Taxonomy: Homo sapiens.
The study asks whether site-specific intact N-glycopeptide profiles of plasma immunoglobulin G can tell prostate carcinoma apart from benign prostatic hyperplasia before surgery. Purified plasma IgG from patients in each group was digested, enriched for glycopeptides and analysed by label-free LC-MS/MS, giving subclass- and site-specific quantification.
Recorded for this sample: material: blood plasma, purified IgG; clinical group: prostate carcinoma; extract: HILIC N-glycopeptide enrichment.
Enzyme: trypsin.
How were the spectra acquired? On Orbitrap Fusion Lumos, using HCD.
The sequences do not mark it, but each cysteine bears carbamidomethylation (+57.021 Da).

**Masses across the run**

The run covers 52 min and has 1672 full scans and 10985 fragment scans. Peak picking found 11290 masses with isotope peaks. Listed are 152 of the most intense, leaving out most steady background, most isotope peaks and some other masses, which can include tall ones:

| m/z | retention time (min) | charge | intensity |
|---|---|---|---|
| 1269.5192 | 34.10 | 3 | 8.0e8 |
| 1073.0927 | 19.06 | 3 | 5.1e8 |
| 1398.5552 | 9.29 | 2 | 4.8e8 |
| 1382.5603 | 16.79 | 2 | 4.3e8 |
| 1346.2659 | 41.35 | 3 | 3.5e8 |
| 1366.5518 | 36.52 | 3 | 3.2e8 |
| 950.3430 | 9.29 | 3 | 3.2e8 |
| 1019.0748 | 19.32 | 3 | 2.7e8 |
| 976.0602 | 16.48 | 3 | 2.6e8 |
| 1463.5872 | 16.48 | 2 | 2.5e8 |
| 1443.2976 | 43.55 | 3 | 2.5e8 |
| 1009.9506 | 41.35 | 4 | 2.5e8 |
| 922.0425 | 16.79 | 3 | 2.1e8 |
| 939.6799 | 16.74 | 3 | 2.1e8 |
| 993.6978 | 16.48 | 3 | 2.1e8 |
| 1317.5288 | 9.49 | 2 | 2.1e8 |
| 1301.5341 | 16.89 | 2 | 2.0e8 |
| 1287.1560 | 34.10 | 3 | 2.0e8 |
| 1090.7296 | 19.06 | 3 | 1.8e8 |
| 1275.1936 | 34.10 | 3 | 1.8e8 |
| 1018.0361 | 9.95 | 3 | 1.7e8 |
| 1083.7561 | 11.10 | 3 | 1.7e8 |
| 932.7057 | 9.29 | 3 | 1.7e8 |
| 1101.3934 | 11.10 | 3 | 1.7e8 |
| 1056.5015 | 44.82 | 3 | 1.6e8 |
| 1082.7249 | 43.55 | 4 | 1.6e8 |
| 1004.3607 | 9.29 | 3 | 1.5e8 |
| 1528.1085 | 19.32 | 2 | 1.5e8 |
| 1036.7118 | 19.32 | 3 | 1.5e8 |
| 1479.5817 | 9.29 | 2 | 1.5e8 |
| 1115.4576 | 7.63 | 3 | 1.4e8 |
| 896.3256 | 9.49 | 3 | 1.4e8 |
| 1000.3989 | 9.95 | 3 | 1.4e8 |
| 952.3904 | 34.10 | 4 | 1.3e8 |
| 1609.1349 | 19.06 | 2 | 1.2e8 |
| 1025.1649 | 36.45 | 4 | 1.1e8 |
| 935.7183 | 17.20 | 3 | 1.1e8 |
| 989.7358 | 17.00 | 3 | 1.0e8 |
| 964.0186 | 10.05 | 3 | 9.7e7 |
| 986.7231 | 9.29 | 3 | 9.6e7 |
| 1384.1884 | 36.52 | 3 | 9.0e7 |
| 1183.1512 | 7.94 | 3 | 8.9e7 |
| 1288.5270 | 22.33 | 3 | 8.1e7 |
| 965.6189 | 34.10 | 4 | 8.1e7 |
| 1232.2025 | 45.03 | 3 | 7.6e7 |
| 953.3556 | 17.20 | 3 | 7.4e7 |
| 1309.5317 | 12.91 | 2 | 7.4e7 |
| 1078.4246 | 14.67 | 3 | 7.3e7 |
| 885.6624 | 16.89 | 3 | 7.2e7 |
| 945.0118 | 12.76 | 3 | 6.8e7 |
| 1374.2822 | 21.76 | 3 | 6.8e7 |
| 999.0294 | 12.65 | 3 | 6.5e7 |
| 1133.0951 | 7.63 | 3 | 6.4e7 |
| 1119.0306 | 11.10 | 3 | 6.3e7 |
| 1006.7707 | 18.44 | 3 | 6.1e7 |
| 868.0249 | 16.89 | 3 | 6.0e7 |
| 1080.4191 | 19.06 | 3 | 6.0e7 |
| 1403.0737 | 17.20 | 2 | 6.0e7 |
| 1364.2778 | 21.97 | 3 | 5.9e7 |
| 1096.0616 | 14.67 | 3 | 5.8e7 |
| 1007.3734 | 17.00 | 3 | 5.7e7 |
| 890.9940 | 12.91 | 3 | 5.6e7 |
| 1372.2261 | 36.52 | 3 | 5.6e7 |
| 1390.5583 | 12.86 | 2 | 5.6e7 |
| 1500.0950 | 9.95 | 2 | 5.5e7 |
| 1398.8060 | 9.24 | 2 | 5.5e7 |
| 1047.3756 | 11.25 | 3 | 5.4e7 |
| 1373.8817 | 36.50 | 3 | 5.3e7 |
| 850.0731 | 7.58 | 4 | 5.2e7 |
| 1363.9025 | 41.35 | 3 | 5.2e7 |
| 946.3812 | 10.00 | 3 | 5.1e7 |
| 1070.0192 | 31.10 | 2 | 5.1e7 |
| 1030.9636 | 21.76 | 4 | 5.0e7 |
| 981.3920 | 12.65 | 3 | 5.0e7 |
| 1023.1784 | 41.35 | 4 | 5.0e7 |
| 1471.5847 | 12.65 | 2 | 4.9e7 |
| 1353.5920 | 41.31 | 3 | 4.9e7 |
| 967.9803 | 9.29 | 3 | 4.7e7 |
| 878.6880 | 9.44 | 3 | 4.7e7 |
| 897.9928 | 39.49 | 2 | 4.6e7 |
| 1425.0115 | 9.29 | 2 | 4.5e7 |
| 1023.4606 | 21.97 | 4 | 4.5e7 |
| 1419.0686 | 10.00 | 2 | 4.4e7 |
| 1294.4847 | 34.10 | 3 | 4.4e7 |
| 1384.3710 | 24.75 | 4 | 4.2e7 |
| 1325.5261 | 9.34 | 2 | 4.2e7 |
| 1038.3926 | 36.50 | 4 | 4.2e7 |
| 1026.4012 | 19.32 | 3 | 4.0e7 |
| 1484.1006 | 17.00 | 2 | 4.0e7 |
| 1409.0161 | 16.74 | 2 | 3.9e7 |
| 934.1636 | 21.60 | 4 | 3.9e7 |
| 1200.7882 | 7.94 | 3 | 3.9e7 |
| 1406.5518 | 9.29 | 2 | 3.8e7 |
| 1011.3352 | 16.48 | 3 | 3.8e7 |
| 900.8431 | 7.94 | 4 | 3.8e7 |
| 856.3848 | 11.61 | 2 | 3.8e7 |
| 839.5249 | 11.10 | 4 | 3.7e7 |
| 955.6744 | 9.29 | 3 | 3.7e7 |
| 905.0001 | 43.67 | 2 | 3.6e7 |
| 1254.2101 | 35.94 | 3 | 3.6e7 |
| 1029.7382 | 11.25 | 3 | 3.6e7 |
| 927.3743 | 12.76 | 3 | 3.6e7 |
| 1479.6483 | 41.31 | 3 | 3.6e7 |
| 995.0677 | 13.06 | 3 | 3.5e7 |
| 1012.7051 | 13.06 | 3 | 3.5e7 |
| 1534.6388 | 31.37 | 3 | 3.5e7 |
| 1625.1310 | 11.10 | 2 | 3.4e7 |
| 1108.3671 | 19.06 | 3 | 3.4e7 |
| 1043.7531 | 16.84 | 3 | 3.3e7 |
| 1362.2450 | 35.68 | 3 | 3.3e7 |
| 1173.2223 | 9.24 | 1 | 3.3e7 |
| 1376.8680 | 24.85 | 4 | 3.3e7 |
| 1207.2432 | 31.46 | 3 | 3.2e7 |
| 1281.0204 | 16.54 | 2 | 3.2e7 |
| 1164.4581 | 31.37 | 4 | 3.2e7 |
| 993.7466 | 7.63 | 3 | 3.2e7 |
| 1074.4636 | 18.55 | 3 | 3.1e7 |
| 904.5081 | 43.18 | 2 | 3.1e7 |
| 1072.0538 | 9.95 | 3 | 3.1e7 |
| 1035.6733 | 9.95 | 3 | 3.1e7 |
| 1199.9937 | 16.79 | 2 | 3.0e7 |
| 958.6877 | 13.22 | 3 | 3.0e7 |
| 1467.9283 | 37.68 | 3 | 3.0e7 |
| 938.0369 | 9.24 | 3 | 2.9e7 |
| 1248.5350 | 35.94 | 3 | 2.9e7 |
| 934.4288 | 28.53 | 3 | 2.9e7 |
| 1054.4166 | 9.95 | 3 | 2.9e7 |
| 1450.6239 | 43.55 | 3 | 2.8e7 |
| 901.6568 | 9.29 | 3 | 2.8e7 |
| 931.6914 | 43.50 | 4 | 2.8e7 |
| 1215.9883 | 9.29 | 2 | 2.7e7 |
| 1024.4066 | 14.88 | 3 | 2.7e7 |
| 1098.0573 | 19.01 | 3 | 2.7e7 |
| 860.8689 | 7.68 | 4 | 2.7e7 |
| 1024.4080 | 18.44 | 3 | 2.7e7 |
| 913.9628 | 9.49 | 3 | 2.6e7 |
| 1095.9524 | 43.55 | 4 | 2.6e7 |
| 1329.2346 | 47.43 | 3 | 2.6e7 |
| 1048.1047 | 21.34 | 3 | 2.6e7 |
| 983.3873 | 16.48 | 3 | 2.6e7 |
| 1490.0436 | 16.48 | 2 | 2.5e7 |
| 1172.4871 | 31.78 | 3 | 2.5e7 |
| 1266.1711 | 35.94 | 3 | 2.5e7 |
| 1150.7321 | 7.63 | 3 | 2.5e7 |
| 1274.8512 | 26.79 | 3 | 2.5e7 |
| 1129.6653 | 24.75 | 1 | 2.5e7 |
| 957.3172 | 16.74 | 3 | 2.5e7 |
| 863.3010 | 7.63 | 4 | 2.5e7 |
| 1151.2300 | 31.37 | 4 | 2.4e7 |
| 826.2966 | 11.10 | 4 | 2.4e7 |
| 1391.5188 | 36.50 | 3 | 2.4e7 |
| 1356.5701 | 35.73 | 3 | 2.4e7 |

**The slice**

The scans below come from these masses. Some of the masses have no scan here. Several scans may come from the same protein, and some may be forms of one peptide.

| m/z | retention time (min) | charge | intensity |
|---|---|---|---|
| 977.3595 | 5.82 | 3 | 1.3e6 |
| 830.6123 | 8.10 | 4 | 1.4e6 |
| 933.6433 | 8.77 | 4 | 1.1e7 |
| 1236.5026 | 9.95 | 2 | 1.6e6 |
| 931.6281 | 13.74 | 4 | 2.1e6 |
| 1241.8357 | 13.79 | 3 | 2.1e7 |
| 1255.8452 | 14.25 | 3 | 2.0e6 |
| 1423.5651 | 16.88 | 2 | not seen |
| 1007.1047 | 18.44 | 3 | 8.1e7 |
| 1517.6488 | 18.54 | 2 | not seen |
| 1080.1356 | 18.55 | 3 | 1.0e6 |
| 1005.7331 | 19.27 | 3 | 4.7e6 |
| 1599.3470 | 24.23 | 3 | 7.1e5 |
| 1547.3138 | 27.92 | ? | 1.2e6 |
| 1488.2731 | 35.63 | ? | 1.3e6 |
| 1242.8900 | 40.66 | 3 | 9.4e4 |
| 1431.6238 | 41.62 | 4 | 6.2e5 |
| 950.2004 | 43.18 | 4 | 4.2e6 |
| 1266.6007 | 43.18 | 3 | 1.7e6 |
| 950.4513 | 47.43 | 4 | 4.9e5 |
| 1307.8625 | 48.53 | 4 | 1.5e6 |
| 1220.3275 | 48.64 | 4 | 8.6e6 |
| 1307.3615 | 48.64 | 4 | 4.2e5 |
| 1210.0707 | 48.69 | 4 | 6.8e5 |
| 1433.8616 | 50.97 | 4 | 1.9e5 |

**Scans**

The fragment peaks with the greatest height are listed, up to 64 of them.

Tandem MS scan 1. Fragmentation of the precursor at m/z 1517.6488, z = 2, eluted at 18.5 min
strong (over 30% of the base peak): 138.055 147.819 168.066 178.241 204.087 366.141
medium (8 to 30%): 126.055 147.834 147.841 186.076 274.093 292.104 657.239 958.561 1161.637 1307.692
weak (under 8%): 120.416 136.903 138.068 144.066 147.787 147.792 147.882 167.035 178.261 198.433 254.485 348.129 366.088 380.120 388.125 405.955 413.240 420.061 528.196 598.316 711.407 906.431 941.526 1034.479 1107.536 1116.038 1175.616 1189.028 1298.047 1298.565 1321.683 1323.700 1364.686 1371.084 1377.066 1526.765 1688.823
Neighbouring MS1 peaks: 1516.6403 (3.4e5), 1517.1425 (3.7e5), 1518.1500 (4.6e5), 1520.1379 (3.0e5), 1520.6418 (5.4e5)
Explained peaks: b4 at 413.240 | b6 at 598.316 | b7 at 711.407 | ox HexNAc fragment at 138.055 | ox HexNAc fragment at 144.066 | ox HexNAc-2H2O at 168.066 | ox HexNAc-H2O at 186.076 | ox HexNAc at 204.087 | ox NeuAc-H2O at 274.093 | ox NeuAc at 292.104 | ox HexHexNAc at 366.141 | ox Hex2HexNAc at 528.196 | ox HexHexNAcNeuAc at 657.239 | Y0 at 958.561 | Y1 at 1161.637 | Y3 at 1526.765 | Y4 at 1688.823
Putative IDs: {"TPLTANITK plus an N-glycan near 2076 Da; its composition is open": 0.90}
From: Immunoglobulin alpha-2 heavy chain (P0DOX2) (or a close relative)

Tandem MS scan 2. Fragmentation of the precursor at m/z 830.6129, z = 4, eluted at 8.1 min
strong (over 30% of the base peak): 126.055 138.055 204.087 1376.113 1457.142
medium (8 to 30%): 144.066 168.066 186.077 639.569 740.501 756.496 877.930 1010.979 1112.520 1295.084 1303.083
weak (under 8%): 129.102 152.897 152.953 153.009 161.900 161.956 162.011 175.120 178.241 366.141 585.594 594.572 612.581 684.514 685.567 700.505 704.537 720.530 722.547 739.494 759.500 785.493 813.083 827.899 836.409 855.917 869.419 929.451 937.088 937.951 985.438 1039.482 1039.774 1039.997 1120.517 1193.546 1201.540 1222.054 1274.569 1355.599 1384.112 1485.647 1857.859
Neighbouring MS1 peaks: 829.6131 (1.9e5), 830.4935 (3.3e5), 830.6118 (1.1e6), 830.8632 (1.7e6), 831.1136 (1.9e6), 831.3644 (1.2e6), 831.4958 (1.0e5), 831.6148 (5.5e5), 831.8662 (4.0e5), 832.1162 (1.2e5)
Explained peaks: nothing assigned
Putative IDs: no reliable match

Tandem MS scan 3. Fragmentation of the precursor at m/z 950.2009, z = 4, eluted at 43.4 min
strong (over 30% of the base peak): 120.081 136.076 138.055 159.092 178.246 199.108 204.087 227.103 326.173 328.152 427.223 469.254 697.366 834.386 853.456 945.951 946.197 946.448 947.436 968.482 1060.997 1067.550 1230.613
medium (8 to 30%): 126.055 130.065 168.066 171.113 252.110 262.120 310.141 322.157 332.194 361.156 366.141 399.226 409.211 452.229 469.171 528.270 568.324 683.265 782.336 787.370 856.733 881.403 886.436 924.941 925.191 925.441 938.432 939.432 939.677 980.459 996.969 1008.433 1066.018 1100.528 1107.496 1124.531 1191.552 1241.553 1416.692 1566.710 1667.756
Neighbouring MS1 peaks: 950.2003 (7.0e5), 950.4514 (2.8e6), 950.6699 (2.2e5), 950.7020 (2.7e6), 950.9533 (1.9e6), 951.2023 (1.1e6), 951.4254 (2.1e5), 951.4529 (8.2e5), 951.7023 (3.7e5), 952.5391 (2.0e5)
Explained peaks: y3 at 332.194 | y4 at 469.254 | y5 at 568.324 | y6 at 697.366 | y8 at 853.456 | y9 at 968.482 | y10 at 1067.550 | y11 at 1230.613 | y12 at 1416.692 | y18(2+) at 1066.018 | y24(3+) at 938.432 | y29(3+) at 1124.531 | y32(4+) at 924.941 | b2 at 199.108 | b3 at 328.152 | b4 at 427.223 | b5 at 528.270 | b7 at 787.370 | b8 at 886.436 | b10 at 1100.528 | b15 at 1667.756 | b15(2+) at 834.386 | b17(2+) at 947.436 | b18(2+) at 996.969 | b19(2+) at 1060.997 | b21(2+) at 1191.552 | y4-NH3 at 452.229 | b3-H2O at 310.141 | b4-H2O at 409.211 | a2 at 171.113 | a4 at 399.226 | parent-NH3(4+) at 945.951 | int PE at 227.103 | int HN at 252.110 | int FN at 262.120 | int PEV at 326.173 | int VTC at 361.156 | int SHED at 469.171 | immonium F at 120.081 | immonium Y at 136.076 | immonium W at 159.092 | y32(4+)+i at 925.191 | y32(4+)+2i at 925.441 | parent-NH3(4+)+i at 946.197 | parent-NH3(4+)+2i at 946.448
Putative IDs: {"TPEVTCVVVDVSHEDPEVQFNWYVDGVEVHNAK": 0.99}
From: Immunoglobulin heavy constant gamma 2 (IGHG2, P01859)

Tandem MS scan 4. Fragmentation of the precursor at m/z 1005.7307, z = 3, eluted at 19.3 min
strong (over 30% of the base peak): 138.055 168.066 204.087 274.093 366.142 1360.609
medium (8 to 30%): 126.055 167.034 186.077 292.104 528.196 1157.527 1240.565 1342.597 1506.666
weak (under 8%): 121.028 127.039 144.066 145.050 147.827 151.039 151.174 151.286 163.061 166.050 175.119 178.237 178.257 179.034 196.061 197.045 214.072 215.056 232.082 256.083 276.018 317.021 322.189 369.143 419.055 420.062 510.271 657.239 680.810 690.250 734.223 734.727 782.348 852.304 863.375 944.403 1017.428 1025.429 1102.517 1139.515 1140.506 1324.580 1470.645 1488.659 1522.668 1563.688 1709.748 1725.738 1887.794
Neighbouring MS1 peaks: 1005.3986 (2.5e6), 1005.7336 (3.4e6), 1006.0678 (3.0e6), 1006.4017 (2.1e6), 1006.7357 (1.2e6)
Explained peaks: y1 at 175.119 | y2 at 322.189 | y4 at 510.271 | b3-H2O at 369.143 | ox HexNAc fragment at 138.055 | ox HexNAc fragment at 144.066 | ox HexNAc-2H2O at 168.066 | ox HexNAc-H2O at 186.077 | ox HexNAc at 204.087 | ox NeuAc-H2O at 274.093 | ox NeuAc at 292.104 | ox HexHexNAc at 366.142 | ox Hex2HexNAc at 528.196 | ox HexHexNAcNeuAc at 657.239 | Y1(2+) at 680.810 | Y2(2+) at 782.348 | Y3(2+) at 863.375 | Y4(2+) at 944.403 | Y5(2+) at 1025.429 | Y0 at 1157.527 | Y1 at 1360.609 | Y1+Fuc at 1506.666 | Y2 at 1563.688 | Y2+Fuc at 1709.748 | Y3 at 1725.738 | Y4 at 1887.794
Putative IDs: {"EEQFN(HexNAc3Hex5Fuc1NeuAc1)STFR at M+1": 0.90}
From: Immunoglobulin heavy constant gamma 2 (IGHG2, P01859)

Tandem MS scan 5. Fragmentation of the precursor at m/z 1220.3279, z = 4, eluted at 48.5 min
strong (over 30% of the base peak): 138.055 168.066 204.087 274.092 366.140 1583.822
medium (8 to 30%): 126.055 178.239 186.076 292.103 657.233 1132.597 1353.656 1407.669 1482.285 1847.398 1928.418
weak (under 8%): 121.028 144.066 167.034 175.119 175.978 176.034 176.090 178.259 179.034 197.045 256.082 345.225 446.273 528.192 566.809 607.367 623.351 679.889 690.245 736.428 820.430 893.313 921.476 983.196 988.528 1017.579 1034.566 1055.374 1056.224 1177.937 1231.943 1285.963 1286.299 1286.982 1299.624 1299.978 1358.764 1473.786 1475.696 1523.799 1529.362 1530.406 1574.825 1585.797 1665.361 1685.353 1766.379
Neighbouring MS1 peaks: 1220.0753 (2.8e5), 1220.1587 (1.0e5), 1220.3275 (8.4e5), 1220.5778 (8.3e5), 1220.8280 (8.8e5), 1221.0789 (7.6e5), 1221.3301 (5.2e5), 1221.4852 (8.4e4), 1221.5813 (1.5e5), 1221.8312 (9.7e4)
Explained peaks: y1 at 175.119 | y3 at 345.225 | y4 at 446.273 | y7 at 820.430 | y8 at 921.476 | y9 at 1034.566 | b5 at 607.367 | b9 at 1017.579 | b10 at 1132.597 | b10(2+) at 566.809 | b11(2+) at 623.351 | b12 at 1358.764 | b12(2+) at 679.889 | b13(2+) at 736.428 | y14-NH3 at 1475.696 | ox HexNAc fragment at 138.055 | ox HexNAc fragment at 144.066 | ox HexNAc-2H2O at 168.066 | ox HexNAc-H2O at 186.076 | ox HexNAc at 204.087 | ox NeuAc-H2O at 274.092 | ox NeuAc at 292.103 | ox HexHexNAc at 366.140 | ox Hex2HexNAc at 528.192 | ox HexHexNAcNeuAc at 657.233 | Y0(3+) at 988.528 | Y1(3+) at 1056.224 | Y3(3+) at 1177.937 | Y4(3+) at 1231.943 | Y5(3+) at 1285.963 | Y0(2+) at 1482.285 | Y1(2+) at 1583.822 | Y2(2+) at 1685.353 | Y3(2+) at 1766.379 | Y5(3+)+i at 1286.299
Putative IDs: {"LSLHRPALEDLLLGSEAN(HexNAc4Hex5NeuAc1)LTCTLTGLR at M+1": 0.90}
From: Immunoglobulin alpha-2 heavy chain (P0DOX2) (or a close relative)

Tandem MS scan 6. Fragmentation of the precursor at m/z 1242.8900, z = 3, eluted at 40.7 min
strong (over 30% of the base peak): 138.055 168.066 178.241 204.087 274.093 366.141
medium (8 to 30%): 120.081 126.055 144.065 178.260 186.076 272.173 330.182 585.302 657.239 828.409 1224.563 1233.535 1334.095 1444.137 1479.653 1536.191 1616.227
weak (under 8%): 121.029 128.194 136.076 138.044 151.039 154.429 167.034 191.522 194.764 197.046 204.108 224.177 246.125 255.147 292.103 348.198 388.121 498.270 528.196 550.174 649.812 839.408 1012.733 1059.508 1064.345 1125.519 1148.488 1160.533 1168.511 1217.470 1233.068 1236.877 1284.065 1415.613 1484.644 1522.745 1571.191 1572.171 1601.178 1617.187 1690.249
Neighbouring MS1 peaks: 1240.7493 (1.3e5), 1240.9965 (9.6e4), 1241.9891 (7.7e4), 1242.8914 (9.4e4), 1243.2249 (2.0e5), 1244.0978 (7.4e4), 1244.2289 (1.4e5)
Explained peaks: y2 at 272.173 | y4 at 498.270 | y5 at 585.302 | y7 at 828.409 | y20(2+) at 1168.511 | y23(2+) at 1334.095 | y24(2+) at 1415.613 | y25(2+) at 1444.137 | y26(2+) at 1479.653 | y27(2+) at 1536.191 | y28(2+) at 1616.227 | b3 at 348.198 | b7 at 839.408 | b9 at 1059.508 | b10 at 1160.533 | b22(2+) at 1284.065 | b27(2+) at 1571.191 | y2-NH3 at 255.147 | b3-H2O at 330.182 | parent-NH3(3+) at 1236.877 | immonium F at 120.081 | immonium Y at 136.076
Putative IDs: {"LSFFCLAGYTTESGRQEEQTTCTTEGWSPEPR at M+1": 0.90}
From: Coagulation factor XIII B chain (F13B, P05160)

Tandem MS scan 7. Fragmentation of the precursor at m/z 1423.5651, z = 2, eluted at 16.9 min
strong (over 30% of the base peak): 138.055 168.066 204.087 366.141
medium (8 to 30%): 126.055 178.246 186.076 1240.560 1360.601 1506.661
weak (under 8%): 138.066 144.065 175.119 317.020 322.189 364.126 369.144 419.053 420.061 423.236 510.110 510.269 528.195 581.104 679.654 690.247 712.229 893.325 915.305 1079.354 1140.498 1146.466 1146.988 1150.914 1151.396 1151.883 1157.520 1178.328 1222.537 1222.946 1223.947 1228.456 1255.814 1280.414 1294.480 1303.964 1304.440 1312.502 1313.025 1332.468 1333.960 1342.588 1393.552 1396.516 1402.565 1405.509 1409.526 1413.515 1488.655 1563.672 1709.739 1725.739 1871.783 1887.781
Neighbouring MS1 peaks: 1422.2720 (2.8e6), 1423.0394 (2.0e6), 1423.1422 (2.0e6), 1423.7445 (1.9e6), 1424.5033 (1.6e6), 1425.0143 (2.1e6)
Explained peaks: y1 at 175.119 | y2 at 322.189 | y3 at 423.236 | y4 at 510.269 | b3-H2O at 369.144 | ox HexNAc fragment at 138.055 | ox HexNAc fragment at 144.065 | ox HexNAc-2H2O at 168.066 | ox HexNAc-H2O at 186.076 | ox HexNAc at 204.087 | ox HexHexNAc at 366.141 | ox Hex2HexNAc at 528.195 | Y0 at 1157.520 | Y1 at 1360.601 | Y1+Fuc at 1506.661 | Y2 at 1563.672 | Y2+Fuc at 1709.739 | Y3 at 1725.739 | Y4 at 1887.781
Putative IDs: {"EEQFN(HexNAc2Hex7Fuc1)STFR at M+2": 0.90}
From: Immunoglobulin heavy constant gamma 2 (IGHG2, P01859)

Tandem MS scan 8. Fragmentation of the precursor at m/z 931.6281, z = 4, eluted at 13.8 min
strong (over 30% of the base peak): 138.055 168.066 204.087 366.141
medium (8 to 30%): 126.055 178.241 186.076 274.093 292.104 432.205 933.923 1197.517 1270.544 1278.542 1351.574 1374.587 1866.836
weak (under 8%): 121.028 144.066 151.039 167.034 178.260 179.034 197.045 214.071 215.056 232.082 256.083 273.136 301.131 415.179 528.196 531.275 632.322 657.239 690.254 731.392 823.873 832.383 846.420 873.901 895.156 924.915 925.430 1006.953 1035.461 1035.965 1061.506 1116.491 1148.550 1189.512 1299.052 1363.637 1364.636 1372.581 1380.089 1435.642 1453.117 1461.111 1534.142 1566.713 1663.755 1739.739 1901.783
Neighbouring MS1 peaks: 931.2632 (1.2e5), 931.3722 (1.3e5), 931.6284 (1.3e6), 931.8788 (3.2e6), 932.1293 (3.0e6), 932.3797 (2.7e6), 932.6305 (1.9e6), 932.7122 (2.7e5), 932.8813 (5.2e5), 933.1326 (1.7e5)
Explained peaks: y3 at 432.205 | y4 at 531.275 | y5 at 632.322 | y6 at 731.392 | y7 at 846.420 | y9 at 1061.506 | y10 at 1148.550 | y12 at 1363.637 | b2 at 301.131 | y3-NH3 at 415.179 | a2 at 273.136 | ox HexNAc fragment at 138.055 | ox HexNAc fragment at 144.066 | ox HexNAc-2H2O at 168.066 | ox HexNAc-H2O at 186.076 | ox HexNAc at 204.087 | ox NeuAc-H2O at 274.093 | ox NeuAc at 292.104 | ox HexHexNAc at 366.141 | ox Hex2HexNAc at 528.196 | ox HexHexNAcNeuAc at 657.239 | Y0(2+) at 832.383 | Y1(2+) at 933.923 | Y1+Fuc(2+) at 1006.953 | Y2(2+) at 1035.461 | Y3(2+) at 1116.491 | Y4(2+) at 1197.517 | Y5(2+) at 1278.542 | Y0 at 1663.755 | Y1 at 1866.836 | Y2(2+)+i at 1035.965 | y12+i at 1364.636
Putative IDs: {"HYTN(HexNAc4Hex5Fuc1NeuAc1)SSQDVTVPCR": 0.90}
From: Immunoglobulin alpha-2 heavy chain (P0DOX2) (or a close relative)

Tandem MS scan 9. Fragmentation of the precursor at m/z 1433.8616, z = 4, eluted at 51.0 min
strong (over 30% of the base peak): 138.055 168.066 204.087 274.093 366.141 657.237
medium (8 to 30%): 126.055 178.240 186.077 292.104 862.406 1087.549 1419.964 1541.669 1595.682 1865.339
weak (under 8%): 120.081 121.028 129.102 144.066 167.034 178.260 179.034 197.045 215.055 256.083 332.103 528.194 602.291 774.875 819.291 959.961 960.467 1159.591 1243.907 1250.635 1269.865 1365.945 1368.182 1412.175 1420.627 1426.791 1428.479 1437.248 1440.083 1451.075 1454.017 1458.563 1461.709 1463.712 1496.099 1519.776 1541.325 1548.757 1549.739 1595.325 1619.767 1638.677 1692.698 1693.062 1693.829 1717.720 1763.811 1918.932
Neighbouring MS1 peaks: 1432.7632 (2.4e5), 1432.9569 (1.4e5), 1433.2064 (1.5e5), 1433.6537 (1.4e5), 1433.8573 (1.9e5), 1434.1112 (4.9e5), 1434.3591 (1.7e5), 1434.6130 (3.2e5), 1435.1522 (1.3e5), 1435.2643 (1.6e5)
Explained peaks: y5 at 602.291 | y7 at 862.406 | y9 at 1087.549 | y10 at 1250.635 | y12 at 1461.709 | y13 at 1548.757 | y13(2+) at 774.875 | y14 at 1619.767 | y17 at 1918.932 | y17(2+) at 959.961 | y25(2+) at 1368.182 | b3 at 332.103 | ox HexNAc fragment at 138.055 | ox HexNAc fragment at 144.066 | ox HexNAc-2H2O at 168.066 | ox HexNAc-H2O at 186.077 | ox HexNAc at 204.087 | ox NeuAc-H2O at 274.093 | ox NeuAc at 292.104 | ox HexHexNAc at 366.141 | ox Hex2HexNAc at 528.194 | ox HexHexNAcNeuAc at 657.237 | Y1(3+) at 1243.907 | Y0(2+) at 1763.811 | Y1(2+) at 1865.339 | immonium F at 120.081 | y17(2+)+i at 960.467
Putative IDs: {"NCGVN(HexNAc4Hex5NeuAc2)CSGDVFTALIGEIASPNYPKPYPENSR at M+1": 0.90}
From: Complement C1s subcomponent (C1S, P09871)

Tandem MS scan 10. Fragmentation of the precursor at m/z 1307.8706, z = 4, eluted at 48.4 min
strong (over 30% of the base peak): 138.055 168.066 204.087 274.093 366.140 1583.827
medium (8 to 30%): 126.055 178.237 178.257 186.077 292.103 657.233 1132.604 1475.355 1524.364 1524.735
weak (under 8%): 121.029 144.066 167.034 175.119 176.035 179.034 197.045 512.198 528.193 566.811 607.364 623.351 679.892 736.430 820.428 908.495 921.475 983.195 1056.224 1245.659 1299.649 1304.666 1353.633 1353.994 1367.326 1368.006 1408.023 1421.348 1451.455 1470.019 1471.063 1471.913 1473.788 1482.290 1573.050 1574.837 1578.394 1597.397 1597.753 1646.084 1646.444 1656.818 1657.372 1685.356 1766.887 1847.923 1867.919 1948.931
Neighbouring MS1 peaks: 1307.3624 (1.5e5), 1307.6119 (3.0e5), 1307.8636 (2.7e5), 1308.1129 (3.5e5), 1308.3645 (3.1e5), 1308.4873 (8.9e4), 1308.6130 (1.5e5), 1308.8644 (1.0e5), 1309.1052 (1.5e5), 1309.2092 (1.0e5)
Explained peaks: y1 at 175.119 | y7 at 820.428 | y8 at 921.475 | b5 at 607.364 | b10 at 1132.604 | b10(2+) at 566.811 | b11(2+) at 623.351 | b12(2+) at 679.892 | b13(2+) at 736.430 | b17(2+) at 908.495 | ox HexNAc fragment at 138.055 | ox HexNAc fragment at 144.066 | ox HexNAc-2H2O at 168.066 | ox HexNAc-H2O at 186.077 | ox HexNAc at 204.087 | ox HexHexNAc at 366.140 | ox HexHexNAcFuc at 512.198 | ox Hex2HexNAc at 528.193 | Y1(3+) at 1056.224 | Y0(2+) at 1482.290 | Y1(2+) at 1583.827 | Y2(2+) at 1685.356
Putative IDs: {"LSLHRPALEDLLLGSEANLTCTLTGLR with an N-glycan of about 2264 Da, composition not settled, taking the precursor as the M+1 isotope peak": 0.90}
From: Immunoglobulin alpha-2 heavy chain (P0DOX2) (or a close relative)

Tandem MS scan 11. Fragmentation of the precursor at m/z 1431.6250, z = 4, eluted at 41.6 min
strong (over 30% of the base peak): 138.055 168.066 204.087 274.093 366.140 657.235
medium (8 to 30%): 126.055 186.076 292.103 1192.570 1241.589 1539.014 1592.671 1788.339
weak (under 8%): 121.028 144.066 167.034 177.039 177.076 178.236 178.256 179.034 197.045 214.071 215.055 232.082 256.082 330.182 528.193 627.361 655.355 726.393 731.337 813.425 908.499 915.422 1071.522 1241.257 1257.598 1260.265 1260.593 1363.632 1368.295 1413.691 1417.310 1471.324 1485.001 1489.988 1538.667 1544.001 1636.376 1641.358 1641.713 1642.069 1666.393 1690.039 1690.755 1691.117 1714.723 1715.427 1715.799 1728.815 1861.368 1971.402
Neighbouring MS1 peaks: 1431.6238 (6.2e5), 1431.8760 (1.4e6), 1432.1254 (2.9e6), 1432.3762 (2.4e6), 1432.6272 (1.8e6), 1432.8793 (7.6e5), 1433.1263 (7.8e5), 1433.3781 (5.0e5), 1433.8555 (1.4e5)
Explained peaks: y6 at 731.337 | y8 at 915.422 | y9 at 1071.522 | y10 at 1257.598 | y12 at 1413.691 | b6 at 655.355 | b7 at 726.393 | b8 at 813.425 | b3-H2O at 330.182 | b9-H2O at 908.499 | a6 at 627.361 | ox HexNAc fragment at 138.055 | ox HexNAc fragment at 144.066 | ox HexNAc-2H2O at 168.066 | ox HexNAc-H2O at 186.076 | ox HexNAc at 204.087 | ox NeuAc-H2O at 274.093 | ox NeuAc at 292.103 | ox HexHexNAc at 366.140 | ox Hex2HexNAc at 528.193 | ox HexHexNAcNeuAc at 657.235 | Y1(3+) at 1192.570 | Y1+Fuc(3+) at 1241.257 | Y2(3+) at 1260.265 | Y4(3+) at 1368.295 | Y1+Fuc(3+)+i at 1241.589 | Y2(3+)+i at 1260.593
Putative IDs: {"FSLLGHASISCTVEN(HexNAc4Hex5Fuc1NeuAc2)ETIGVWRPSPPTCEK": 0.90}
From: C4b-binding protein alpha chain (C4BPA, P04003)

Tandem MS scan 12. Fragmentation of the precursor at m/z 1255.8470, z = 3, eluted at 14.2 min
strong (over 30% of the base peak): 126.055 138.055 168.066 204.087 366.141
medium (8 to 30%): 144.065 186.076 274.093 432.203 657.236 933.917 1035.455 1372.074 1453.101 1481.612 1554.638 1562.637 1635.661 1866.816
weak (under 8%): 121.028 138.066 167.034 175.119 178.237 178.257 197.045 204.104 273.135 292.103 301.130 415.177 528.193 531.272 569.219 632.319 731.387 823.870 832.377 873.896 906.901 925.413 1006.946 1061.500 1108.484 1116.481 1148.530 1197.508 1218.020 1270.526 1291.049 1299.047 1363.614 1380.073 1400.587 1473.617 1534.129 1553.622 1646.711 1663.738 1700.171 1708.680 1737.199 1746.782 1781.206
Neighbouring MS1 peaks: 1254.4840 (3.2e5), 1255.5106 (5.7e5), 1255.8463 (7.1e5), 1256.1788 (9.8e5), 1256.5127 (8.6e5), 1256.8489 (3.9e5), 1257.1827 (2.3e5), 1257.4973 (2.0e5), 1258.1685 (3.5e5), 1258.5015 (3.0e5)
Explained peaks: y1 at 175.119 | y3 at 432.203 | y4 at 531.272 | y5 at 632.319 | y6 at 731.387 | y9 at 1061.500 | y10 at 1148.530 | y12 at 1363.614 | b2 at 301.130 | y3-NH3 at 415.177 | a2 at 273.135 | ox HexNAc fragment at 138.055 | ox HexNAc fragment at 144.065 | ox HexNAc-2H2O at 168.066 | ox HexNAc-H2O at 186.076 | ox HexNAc at 204.087 | ox NeuAc-H2O at 274.093 | ox NeuAc at 292.103 | ox HexHexNAc at 366.141 | ox Hex2HexNAc at 528.193 | ox HexHexNAcNeuAc at 657.236 | Y0(2+) at 832.377 | Y1(2+) at 933.917 | Y1+Fuc(2+) at 1006.946 | Y2(2+) at 1035.455 | Y2+Fuc(2+) at 1108.484 | Y4(2+) at 1197.508 | Y0 at 1663.738 | Y1 at 1866.816
Putative IDs: {"HYTN(HexNAc5Hex4Fuc1NeuAc1)SSQDVTVPCR at M+1": 0.90}
From: Immunoglobulin alpha-2 heavy chain (P0DOX2) (or a close relative)

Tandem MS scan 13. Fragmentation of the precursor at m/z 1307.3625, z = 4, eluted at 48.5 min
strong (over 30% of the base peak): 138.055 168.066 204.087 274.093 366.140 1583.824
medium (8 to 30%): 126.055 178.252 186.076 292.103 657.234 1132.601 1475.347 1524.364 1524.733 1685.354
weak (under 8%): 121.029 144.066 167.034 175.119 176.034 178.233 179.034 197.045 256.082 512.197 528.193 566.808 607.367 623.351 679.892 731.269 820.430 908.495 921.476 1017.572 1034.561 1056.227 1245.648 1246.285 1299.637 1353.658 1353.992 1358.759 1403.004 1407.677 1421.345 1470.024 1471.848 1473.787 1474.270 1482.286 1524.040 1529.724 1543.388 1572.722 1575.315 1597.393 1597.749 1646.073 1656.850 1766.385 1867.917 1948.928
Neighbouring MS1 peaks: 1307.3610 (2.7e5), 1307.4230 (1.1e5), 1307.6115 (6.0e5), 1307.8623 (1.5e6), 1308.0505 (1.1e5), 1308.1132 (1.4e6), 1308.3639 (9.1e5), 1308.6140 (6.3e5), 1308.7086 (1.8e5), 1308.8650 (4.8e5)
Explained peaks: y1 at 175.119 | y7 at 820.430 | y8 at 921.476 | y9 at 1034.561 | b5 at 607.367 | b9 at 1017.572 | b10 at 1132.601 | b10(2+) at 566.808 | b11(2+) at 623.351 | b12 at 1358.759 | b12(2+) at 679.892 | b13 at 1471.848 | b17(2+) at 908.495 | ox HexNAc fragment at 138.055 | ox HexNAc fragment at 144.066 | ox HexNAc-2H2O at 168.066 | ox HexNAc-H2O at 186.076 | ox HexNAc at 204.087 | ox NeuAc-H2O at 274.093 | ox NeuAc at 292.103 | ox HexHexNAc at 366.140 | ox HexHexNAcFuc at 512.197 | ox Hex2HexNAc at 528.193 | ox HexHexNAcNeuAc at 657.234 | Y1(3+) at 1056.227 | Y0(2+) at 1482.286 | Y1(2+) at 1583.824 | Y1+Fuc(2+) at 1656.850 | Y2(2+) at 1685.354 | Y3(2+) at 1766.385
Putative IDs: {"LSLHRPALEDLLLGSEAN(HexNAc5Hex5Fuc1NeuAc1)LTCTLTGLR": 0.90}
From: Immunoglobulin alpha-2 heavy chain (P0DOX2) (or a close relative)

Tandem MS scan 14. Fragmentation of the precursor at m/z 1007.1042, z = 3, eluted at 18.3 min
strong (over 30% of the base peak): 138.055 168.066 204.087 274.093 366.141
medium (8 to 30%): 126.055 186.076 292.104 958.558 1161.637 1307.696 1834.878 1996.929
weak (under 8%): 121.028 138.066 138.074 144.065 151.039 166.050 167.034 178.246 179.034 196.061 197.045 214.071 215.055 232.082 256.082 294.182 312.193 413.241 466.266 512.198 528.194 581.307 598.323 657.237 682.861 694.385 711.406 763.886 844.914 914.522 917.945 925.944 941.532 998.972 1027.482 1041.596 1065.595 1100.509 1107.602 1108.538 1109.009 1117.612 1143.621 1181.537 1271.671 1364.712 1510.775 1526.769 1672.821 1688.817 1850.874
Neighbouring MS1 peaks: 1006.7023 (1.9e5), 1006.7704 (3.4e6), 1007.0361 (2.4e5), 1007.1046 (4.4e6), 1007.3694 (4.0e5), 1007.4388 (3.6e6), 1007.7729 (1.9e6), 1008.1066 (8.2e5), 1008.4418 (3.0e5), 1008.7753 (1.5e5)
Explained peaks: b3 at 312.193 | b4 at 413.241 | b6 at 598.323 | b7 at 711.406 | b3-H2O at 294.182 | b5-H2O at 466.266 | b7-NH3 at 694.385 | ox HexNAc fragment at 138.055 | ox HexNAc fragment at 144.065 | ox HexNAc-2H2O at 168.066 | ox HexNAc-H2O at 186.076 | ox HexNAc at 204.087 | ox NeuAc-H2O at 274.093 | ox NeuAc at 292.104 | ox HexHexNAc at 366.141 | ox HexHexNAcFuc at 512.198 | ox Hex2HexNAc at 528.194 | ox HexHexNAcNeuAc at 657.237 | Y2(2+) at 682.861 | Y3(2+) at 763.886 | Y4(2+) at 844.914 | Y5(2+) at 925.944 | Y0 at 958.558 | Y1 at 1161.637 | Y1+Fuc at 1307.696 | Y2 at 1364.712 | Y2+Fuc at 1510.775 | Y3 at 1526.769 | Y4 at 1688.817 | Y5 at 1850.874
Putative IDs: {"TPLTAN(HexNAc4Hex5Fuc1NeuAc1)ITK at M+1": 0.90}
From: Immunoglobulin alpha-2 heavy chain (P0DOX2) (or a close relative)

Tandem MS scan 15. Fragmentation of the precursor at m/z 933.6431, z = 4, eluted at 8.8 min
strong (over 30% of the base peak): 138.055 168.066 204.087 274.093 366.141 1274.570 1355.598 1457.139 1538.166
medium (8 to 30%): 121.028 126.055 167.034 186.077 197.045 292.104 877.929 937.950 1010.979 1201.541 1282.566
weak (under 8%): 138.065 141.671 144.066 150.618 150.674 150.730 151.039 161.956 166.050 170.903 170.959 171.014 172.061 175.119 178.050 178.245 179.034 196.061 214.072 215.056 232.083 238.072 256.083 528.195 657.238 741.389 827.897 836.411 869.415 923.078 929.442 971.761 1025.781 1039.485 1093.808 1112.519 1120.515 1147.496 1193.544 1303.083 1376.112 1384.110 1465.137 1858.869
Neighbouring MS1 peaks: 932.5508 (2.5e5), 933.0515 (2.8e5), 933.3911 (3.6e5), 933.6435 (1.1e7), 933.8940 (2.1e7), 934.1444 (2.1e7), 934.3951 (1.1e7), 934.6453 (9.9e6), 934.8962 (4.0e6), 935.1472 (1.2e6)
Explained peaks: nothing assigned
Putative IDs: no confident match

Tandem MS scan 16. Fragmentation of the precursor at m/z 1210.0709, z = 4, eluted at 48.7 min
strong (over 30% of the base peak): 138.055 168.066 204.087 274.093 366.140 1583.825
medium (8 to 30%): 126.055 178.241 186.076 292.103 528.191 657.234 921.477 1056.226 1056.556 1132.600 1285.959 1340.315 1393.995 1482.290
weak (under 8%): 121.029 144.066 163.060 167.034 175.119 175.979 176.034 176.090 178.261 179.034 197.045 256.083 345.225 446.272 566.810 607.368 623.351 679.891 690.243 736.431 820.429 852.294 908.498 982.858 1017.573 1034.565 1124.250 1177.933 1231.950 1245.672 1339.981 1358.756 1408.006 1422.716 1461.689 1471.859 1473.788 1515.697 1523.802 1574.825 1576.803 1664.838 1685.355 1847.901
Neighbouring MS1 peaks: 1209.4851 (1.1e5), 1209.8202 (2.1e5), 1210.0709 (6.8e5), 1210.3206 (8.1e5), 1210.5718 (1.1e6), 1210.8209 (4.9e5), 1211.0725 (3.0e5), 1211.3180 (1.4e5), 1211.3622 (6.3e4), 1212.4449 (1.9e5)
Explained peaks: y1 at 175.119 | y3 at 345.225 | y4 at 446.272 | y7 at 820.429 | y8 at 921.477 | y9 at 1034.565 | b5 at 607.368 | b9 at 1017.573 | b10 at 1132.600 | b10(2+) at 566.810 | b11 at 1245.672 | b11(2+) at 623.351 | b12 at 1358.756 | b12(2+) at 679.891 | b13 at 1471.859 | b13(2+) at 736.431 | b17(2+) at 908.498 | ox HexNAc fragment at 138.055 | ox HexNAc fragment at 144.066 | ox HexNAc-2H2O at 168.066 | ox HexNAc-H2O at 186.076 | ox HexNAc at 204.087 | ox NeuAc-H2O at 274.093 | ox NeuAc at 292.103 | ox HexHexNAc at 366.140 | ox Hex2HexNAc at 528.191 | ox HexHexNAcNeuAc at 657.234 | Y1(3+) at 1056.226 | Y3(3+) at 1177.933 | Y4(3+) at 1231.950 | Y5(3+) at 1285.959 | Y0(2+) at 1482.290 | Y1(2+) at 1583.825 | Y2(2+) at 1685.355 | Y1(3+)+i at 1056.556
Putative IDs: {"LSLHRPALEDLLLGSEAN(HexNAc3Hex6NeuAc1)LTCTLTGLR at M+1": 0.90}
From: Immunoglobulin alpha-2 heavy chain (P0DOX2) (or a close relative)

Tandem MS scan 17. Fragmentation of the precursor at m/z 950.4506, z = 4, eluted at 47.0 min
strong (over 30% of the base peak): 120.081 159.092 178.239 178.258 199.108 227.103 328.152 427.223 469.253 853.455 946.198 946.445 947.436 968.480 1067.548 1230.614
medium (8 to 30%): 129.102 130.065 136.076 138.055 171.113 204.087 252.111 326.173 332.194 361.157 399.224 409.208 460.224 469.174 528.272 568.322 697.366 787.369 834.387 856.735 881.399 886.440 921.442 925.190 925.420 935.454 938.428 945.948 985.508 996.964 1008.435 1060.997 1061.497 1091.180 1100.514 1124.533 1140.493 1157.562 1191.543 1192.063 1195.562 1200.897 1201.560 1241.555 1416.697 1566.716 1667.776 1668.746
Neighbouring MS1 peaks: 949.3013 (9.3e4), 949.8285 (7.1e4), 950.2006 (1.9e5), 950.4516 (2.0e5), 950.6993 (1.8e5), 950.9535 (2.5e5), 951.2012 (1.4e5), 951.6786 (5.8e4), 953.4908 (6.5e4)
Explained peaks: y3 at 332.194 | y4 at 469.253 | y5 at 568.322 | y6 at 697.366 | y8 at 853.455 | y9 at 968.480 | y10 at 1067.548 | y11 at 1230.614 | y12 at 1416.697 | y24(3+) at 938.428 | y29(3+) at 1124.533 | y30(3+) at 1157.562 | b2 at 199.108 | b3 at 328.152 | b4 at 427.223 | b5 at 528.272 | b7 at 787.369 | b8 at 886.440 | b9 at 985.508 | b15 at 1667.776 | b15(2+) at 834.387 | b17(2+) at 947.436 | b18(2+) at 996.964 | b19(2+) at 1060.997 | b21(2+) at 1191.543 | y1-H2O at 129.102 | b4-H2O at 409.208 | a2 at 171.113 | a4 at 399.224 | parent-NH3(4+) at 945.948 | int PE at 227.103 | int HN at 252.111 | int PEV at 326.173 | int VTC at 361.157 | int VTCV at 460.224 | immonium F at 120.081 | immonium Y at 136.076 | immonium W at 159.092 | parent-NH3(4+)+i at 946.198 | parent-NH3(4+)+2i at 946.445 | b19(2+)+i at 1061.497
Putative IDs: {"TPEVTCVVVDVSHEDPEVQFNWYVDGVEVHNAK at M+1": 0.90}
From: Immunoglobulin heavy constant gamma 2 (IGHG2, P01859)

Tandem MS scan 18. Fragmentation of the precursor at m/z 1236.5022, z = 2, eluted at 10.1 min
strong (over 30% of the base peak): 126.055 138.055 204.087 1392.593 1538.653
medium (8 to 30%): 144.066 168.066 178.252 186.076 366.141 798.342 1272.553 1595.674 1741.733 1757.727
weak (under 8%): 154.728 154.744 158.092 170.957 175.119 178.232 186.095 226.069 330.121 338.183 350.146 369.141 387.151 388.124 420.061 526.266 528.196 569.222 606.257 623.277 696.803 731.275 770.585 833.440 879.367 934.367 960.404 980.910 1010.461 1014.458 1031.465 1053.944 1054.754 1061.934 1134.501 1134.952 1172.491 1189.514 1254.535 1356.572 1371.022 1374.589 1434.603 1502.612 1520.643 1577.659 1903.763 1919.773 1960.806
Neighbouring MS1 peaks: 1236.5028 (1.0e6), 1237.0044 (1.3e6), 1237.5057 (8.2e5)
Explained peaks: y1 at 175.119 | y2 at 338.183 | y4 at 526.266 | b3 at 387.151 | y1-NH3 at 158.092 | y5-NH3 at 623.277 | b3-H2O at 369.141 | ox HexNAc fragment at 138.055 | ox HexNAc fragment at 144.066 | ox HexNAc-2H2O at 168.066 | ox HexNAc-H2O at 186.076 | ox HexNAc at 204.087 | ox HexHexNAc at 366.141 | ox Hex2HexNAc at 528.196 | Y3 at 1741.733 | Y4 at 1903.763
Putative IDs: {"EEQFN(HexNAc4Hex3)STYR": 0.90}
From: Immunoglobulin heavy constant gamma 4 (IGHG4, P01861)

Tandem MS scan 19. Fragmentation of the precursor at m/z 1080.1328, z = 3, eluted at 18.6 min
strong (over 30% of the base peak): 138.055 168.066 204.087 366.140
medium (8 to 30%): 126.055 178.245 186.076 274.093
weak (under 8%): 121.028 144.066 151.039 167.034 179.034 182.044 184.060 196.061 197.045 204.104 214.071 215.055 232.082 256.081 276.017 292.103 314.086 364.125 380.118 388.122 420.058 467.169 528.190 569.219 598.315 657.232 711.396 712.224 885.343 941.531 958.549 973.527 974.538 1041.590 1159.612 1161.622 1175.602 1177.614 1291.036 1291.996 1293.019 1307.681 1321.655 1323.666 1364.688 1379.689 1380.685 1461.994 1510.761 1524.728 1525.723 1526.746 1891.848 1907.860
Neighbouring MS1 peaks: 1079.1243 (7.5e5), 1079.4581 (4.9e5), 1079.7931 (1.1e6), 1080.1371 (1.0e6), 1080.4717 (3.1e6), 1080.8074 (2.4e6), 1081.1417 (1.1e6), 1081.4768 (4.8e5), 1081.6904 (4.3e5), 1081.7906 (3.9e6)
Explained peaks: b6 at 598.315 | b7 at 711.396 | ox HexNAc fragment at 138.055 | ox HexNAc fragment at 144.066 | ox HexNAc-2H2O at 168.066 | ox HexNAc-H2O at 186.076 | ox HexNAc at 204.087 | ox HexHexNAc at 366.140 | ox Hex2HexNAc at 528.190 | Y0 at 958.549 | Y1 at 1161.622 | Y1+Fuc at 1307.681 | Y2 at 1364.688 | Y2+Fuc at 1510.761 | Y3 at 1526.746
Putative IDs: {"TPLTANITK with an N-glycan of about 2280 Da, composition not settled": 0.90}
From: Immunoglobulin alpha-2 heavy chain (P0DOX2) (or a close relative)

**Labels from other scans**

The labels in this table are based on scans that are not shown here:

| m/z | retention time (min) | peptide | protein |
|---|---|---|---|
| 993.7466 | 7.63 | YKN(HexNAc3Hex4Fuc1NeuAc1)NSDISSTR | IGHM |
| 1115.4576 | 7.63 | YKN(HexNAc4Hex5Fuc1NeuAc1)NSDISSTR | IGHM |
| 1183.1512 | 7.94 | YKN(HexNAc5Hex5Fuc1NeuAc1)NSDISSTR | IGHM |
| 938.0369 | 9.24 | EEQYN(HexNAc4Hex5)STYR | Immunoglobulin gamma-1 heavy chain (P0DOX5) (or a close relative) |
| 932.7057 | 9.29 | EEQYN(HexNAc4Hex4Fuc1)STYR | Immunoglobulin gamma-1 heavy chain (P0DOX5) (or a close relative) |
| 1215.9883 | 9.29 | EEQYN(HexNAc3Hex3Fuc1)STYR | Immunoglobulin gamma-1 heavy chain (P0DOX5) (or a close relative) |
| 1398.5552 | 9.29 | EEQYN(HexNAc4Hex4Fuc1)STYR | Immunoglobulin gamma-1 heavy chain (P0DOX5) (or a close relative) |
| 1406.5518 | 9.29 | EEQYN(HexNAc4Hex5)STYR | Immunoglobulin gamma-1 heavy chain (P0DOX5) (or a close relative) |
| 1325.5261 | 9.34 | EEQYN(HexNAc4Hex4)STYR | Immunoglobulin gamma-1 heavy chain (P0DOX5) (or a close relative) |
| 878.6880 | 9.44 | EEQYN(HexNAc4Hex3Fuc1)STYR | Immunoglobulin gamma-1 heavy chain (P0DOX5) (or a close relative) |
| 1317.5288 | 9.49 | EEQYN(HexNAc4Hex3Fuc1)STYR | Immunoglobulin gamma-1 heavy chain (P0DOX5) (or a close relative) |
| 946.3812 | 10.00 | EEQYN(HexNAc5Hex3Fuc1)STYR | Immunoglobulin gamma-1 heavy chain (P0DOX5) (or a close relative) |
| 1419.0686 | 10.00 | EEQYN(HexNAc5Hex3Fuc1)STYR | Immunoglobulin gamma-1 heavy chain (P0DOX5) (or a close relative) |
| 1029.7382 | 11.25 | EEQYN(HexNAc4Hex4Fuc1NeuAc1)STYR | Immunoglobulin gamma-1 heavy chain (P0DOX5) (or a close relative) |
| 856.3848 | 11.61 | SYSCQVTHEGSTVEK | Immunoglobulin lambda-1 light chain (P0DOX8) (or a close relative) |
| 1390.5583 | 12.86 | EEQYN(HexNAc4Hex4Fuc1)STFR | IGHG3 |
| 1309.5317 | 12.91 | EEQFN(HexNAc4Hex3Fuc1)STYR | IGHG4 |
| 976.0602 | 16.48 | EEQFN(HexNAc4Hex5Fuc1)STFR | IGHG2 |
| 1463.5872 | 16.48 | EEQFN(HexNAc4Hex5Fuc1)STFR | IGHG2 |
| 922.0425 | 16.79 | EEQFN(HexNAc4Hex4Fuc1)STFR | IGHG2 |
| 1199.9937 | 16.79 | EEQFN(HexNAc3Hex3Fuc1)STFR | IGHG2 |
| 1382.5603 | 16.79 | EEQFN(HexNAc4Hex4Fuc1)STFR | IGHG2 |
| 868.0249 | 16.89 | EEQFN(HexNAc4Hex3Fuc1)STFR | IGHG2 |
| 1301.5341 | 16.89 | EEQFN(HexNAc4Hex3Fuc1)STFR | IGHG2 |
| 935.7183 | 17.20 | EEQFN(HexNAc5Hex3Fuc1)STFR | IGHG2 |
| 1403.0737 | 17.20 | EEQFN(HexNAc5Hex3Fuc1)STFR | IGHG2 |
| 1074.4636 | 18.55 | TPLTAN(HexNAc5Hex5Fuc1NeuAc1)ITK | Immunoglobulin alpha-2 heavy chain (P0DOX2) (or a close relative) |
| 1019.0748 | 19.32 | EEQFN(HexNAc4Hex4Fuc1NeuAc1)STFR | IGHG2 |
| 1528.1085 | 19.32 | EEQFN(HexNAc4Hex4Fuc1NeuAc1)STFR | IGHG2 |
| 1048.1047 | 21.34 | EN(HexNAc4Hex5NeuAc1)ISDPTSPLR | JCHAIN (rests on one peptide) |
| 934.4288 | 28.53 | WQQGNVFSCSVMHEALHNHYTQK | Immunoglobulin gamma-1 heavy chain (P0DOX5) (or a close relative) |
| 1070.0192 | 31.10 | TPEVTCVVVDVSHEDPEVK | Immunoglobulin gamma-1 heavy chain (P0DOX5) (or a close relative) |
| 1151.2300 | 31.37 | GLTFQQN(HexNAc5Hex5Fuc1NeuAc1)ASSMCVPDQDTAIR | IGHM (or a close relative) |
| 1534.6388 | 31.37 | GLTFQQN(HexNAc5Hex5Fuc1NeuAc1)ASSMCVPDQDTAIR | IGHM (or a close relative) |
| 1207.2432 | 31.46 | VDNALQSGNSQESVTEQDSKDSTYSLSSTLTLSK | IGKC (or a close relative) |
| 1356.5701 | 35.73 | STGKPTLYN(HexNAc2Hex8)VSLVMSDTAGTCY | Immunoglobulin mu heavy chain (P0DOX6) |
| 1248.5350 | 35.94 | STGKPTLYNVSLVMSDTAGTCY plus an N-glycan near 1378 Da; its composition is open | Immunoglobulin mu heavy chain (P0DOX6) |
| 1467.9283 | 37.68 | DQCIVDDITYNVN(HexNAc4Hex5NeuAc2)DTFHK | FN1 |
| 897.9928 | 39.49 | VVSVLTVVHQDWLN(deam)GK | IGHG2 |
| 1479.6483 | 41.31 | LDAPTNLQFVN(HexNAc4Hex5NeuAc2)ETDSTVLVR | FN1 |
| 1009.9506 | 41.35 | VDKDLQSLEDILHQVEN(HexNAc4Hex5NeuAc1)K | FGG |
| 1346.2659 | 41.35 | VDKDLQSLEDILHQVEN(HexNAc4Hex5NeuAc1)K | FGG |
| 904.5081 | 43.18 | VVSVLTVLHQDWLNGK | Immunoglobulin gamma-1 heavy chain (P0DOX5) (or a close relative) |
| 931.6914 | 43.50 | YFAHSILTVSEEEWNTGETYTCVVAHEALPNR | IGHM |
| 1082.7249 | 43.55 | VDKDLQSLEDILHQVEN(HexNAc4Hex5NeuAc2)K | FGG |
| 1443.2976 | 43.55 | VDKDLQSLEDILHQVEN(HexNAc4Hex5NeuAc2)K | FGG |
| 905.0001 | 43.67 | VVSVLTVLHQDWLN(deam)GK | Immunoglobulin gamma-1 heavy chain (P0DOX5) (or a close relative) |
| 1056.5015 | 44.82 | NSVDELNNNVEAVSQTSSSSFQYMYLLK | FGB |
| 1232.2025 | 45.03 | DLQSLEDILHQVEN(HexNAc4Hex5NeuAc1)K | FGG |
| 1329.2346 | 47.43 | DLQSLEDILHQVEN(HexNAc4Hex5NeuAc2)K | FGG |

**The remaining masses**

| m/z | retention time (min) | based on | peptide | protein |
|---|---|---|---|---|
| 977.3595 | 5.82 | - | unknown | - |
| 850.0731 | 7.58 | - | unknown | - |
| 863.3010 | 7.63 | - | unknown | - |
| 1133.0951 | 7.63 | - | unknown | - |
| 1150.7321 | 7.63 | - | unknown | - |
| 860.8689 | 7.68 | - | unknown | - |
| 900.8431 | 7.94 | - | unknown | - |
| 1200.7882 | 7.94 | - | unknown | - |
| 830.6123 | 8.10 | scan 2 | unknown | - |
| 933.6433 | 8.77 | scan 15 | unknown | - |
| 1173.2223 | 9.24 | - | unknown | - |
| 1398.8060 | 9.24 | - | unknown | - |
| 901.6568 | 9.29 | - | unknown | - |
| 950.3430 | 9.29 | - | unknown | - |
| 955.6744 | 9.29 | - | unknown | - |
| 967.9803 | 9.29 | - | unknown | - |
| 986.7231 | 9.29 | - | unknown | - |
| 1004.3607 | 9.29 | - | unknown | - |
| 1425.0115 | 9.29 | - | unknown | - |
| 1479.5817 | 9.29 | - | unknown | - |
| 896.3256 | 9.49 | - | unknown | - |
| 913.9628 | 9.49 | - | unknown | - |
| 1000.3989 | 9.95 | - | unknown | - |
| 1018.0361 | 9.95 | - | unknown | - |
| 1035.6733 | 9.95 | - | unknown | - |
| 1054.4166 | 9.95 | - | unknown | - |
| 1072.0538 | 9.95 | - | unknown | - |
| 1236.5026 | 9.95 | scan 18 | EEQFN(HexNAc4Hex3)STYR | IGHG4 |
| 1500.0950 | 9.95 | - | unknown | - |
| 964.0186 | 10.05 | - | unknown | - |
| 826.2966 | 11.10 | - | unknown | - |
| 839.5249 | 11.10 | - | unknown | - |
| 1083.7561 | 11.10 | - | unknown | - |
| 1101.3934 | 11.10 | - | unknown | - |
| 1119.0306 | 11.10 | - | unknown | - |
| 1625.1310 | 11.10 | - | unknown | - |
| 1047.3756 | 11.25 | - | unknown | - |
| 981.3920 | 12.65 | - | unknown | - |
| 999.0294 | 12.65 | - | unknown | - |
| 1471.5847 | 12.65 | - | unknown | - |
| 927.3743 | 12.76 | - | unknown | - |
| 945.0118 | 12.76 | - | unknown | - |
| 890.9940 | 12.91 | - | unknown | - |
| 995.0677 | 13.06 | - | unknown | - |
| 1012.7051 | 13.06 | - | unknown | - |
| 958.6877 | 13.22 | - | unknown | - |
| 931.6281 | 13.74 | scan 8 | HYTN(HexNAc4Hex5Fuc1NeuAc1)SSQDVTVPCR | Immunoglobulin alpha-2 heavy chain (P0DOX2) (or a close relative) |
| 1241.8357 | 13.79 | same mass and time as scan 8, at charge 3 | HYTN(HexNAc4Hex5Fuc1NeuAc1)SSQDVTVPCR | Immunoglobulin alpha-2 heavy chain (P0DOX2) (or a close relative) |
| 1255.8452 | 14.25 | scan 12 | HYTN(HexNAc5Hex4Fuc1NeuAc1)SSQDVTVPCR at M+1 | Immunoglobulin alpha-2 heavy chain (P0DOX2) (or a close relative) |
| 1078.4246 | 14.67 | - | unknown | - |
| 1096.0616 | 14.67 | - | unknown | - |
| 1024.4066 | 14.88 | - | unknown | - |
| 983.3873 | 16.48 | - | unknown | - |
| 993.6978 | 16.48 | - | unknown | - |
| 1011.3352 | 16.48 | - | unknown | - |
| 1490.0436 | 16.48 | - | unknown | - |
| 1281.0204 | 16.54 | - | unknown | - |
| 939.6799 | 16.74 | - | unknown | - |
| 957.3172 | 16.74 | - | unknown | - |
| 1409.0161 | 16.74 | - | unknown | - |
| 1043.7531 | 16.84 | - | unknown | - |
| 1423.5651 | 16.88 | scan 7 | EEQFN(HexNAc2Hex7Fuc1)STFR at M+2 | IGHG2 |
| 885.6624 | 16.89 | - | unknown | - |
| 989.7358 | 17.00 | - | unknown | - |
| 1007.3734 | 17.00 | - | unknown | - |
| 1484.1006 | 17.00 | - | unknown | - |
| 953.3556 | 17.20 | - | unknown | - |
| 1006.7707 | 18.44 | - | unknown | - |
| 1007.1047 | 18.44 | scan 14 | TPLTAN(HexNAc4Hex5Fuc1NeuAc1)ITK at M+1 | Immunoglobulin alpha-2 heavy chain (P0DOX2) (or a close relative) |
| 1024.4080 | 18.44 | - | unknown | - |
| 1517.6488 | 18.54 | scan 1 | TPLTANITK carrying about 2076 Da of N-glycan of unsettled composition | Immunoglobulin alpha-2 heavy chain (P0DOX2) (or a close relative) |
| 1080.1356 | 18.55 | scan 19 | TPLTANITK plus an N-glycan near 2280 Da; its composition is open | Immunoglobulin alpha-2 heavy chain (P0DOX2) (or a close relative) |
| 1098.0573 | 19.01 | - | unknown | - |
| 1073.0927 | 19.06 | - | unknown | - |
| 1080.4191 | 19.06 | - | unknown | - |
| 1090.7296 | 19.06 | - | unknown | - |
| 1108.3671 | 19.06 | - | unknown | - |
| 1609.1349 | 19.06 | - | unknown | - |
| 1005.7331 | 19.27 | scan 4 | EEQFN(HexNAc3Hex5Fuc1NeuAc1)STFR at M+1 | IGHG2 |
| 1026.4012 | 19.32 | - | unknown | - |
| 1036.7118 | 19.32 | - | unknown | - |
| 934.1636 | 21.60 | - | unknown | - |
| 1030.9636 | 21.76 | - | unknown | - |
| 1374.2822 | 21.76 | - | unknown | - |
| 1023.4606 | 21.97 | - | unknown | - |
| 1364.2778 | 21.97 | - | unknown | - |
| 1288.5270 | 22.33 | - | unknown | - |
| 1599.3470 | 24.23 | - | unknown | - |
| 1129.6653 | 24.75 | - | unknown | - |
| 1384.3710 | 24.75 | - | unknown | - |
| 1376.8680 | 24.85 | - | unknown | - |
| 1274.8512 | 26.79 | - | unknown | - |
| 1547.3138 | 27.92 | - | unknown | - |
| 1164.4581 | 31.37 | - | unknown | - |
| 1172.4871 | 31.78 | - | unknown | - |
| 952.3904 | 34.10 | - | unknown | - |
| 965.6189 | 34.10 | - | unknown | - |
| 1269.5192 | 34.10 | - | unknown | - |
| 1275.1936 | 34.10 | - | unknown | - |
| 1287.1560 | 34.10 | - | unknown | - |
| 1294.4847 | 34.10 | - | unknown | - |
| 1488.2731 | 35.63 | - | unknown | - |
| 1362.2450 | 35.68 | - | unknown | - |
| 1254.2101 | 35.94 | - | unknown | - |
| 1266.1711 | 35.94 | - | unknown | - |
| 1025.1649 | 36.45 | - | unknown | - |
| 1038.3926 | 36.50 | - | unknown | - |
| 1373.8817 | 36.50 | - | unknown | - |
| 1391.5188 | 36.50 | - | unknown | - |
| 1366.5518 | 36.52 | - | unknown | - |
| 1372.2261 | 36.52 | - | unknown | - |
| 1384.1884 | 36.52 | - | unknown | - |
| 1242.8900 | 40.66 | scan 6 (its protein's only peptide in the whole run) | LSFFCLAGYTTESGRQEEQTTCTTEGWSPEPR at M+1 | F13B (rests on one peptide) |
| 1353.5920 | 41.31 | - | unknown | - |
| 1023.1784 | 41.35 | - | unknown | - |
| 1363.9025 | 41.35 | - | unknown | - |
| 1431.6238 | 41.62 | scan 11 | FSLLGHASISCTVEN(HexNAc4Hex5Fuc1NeuAc2)ETIGVWRPSPPTCEK | C4BPA |
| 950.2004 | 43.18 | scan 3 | TPEVTCVVVDVSHEDPEVQFNWYVDGVEVHNAK | IGHG2 |
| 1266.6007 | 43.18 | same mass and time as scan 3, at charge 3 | TPEVTCVVVDVSHEDPEVQFNWYVDGVEVHNAK | IGHG2 |
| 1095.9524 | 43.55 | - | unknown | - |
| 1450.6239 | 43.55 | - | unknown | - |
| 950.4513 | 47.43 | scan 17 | TPEVTCVVVDVSHEDPEVQFNWYVDGVEVHNAK at M+1 | IGHG2 |
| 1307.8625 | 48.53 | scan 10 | LSLHRPALEDLLLGSEANLTCTLTGLR plus an N-glycan near 2264 Da; its composition is open, taking the precursor as the M+1 isotope peak | Immunoglobulin alpha-2 heavy chain (P0DOX2) (or a close relative) |
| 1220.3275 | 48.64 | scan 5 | LSLHRPALEDLLLGSEAN(HexNAc4Hex5NeuAc1)LTCTLTGLR at M+1 | Immunoglobulin alpha-2 heavy chain (P0DOX2) (or a close relative) |
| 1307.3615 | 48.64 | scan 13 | LSLHRPALEDLLLGSEAN(HexNAc5Hex5Fuc1NeuAc1)LTCTLTGLR | Immunoglobulin alpha-2 heavy chain (P0DOX2) (or a close relative) |
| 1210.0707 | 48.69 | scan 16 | LSLHRPALEDLLLGSEAN(HexNAc3Hex6NeuAc1)LTCTLTGLR at M+1 | Immunoglobulin alpha-2 heavy chain (P0DOX2) (or a close relative) |
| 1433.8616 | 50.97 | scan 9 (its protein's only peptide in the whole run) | NCGVN(HexNAc4Hex5NeuAc2)CSGDVFTALIGEIASPNYPKPYPENSR at M+1 | C1S (rests on one peptide) |

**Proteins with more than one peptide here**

- Scans 1, 5, 8, 10, 12, 13, 14, 16 and 19: 3 peptides of Immunoglobulin alpha-2 heavy chain (P0DOX2). These scans cover residues 204-217, 229-255 and 315-323 of its 455 residues. Each could also come from a close relative.
- Scans 3, 4, 7 and 17: 2 peptides of Immunoglobulin heavy constant gamma 2 (IGHG2, P01859). These scans cover residues 135-167 and 172-180 of its 395 residues.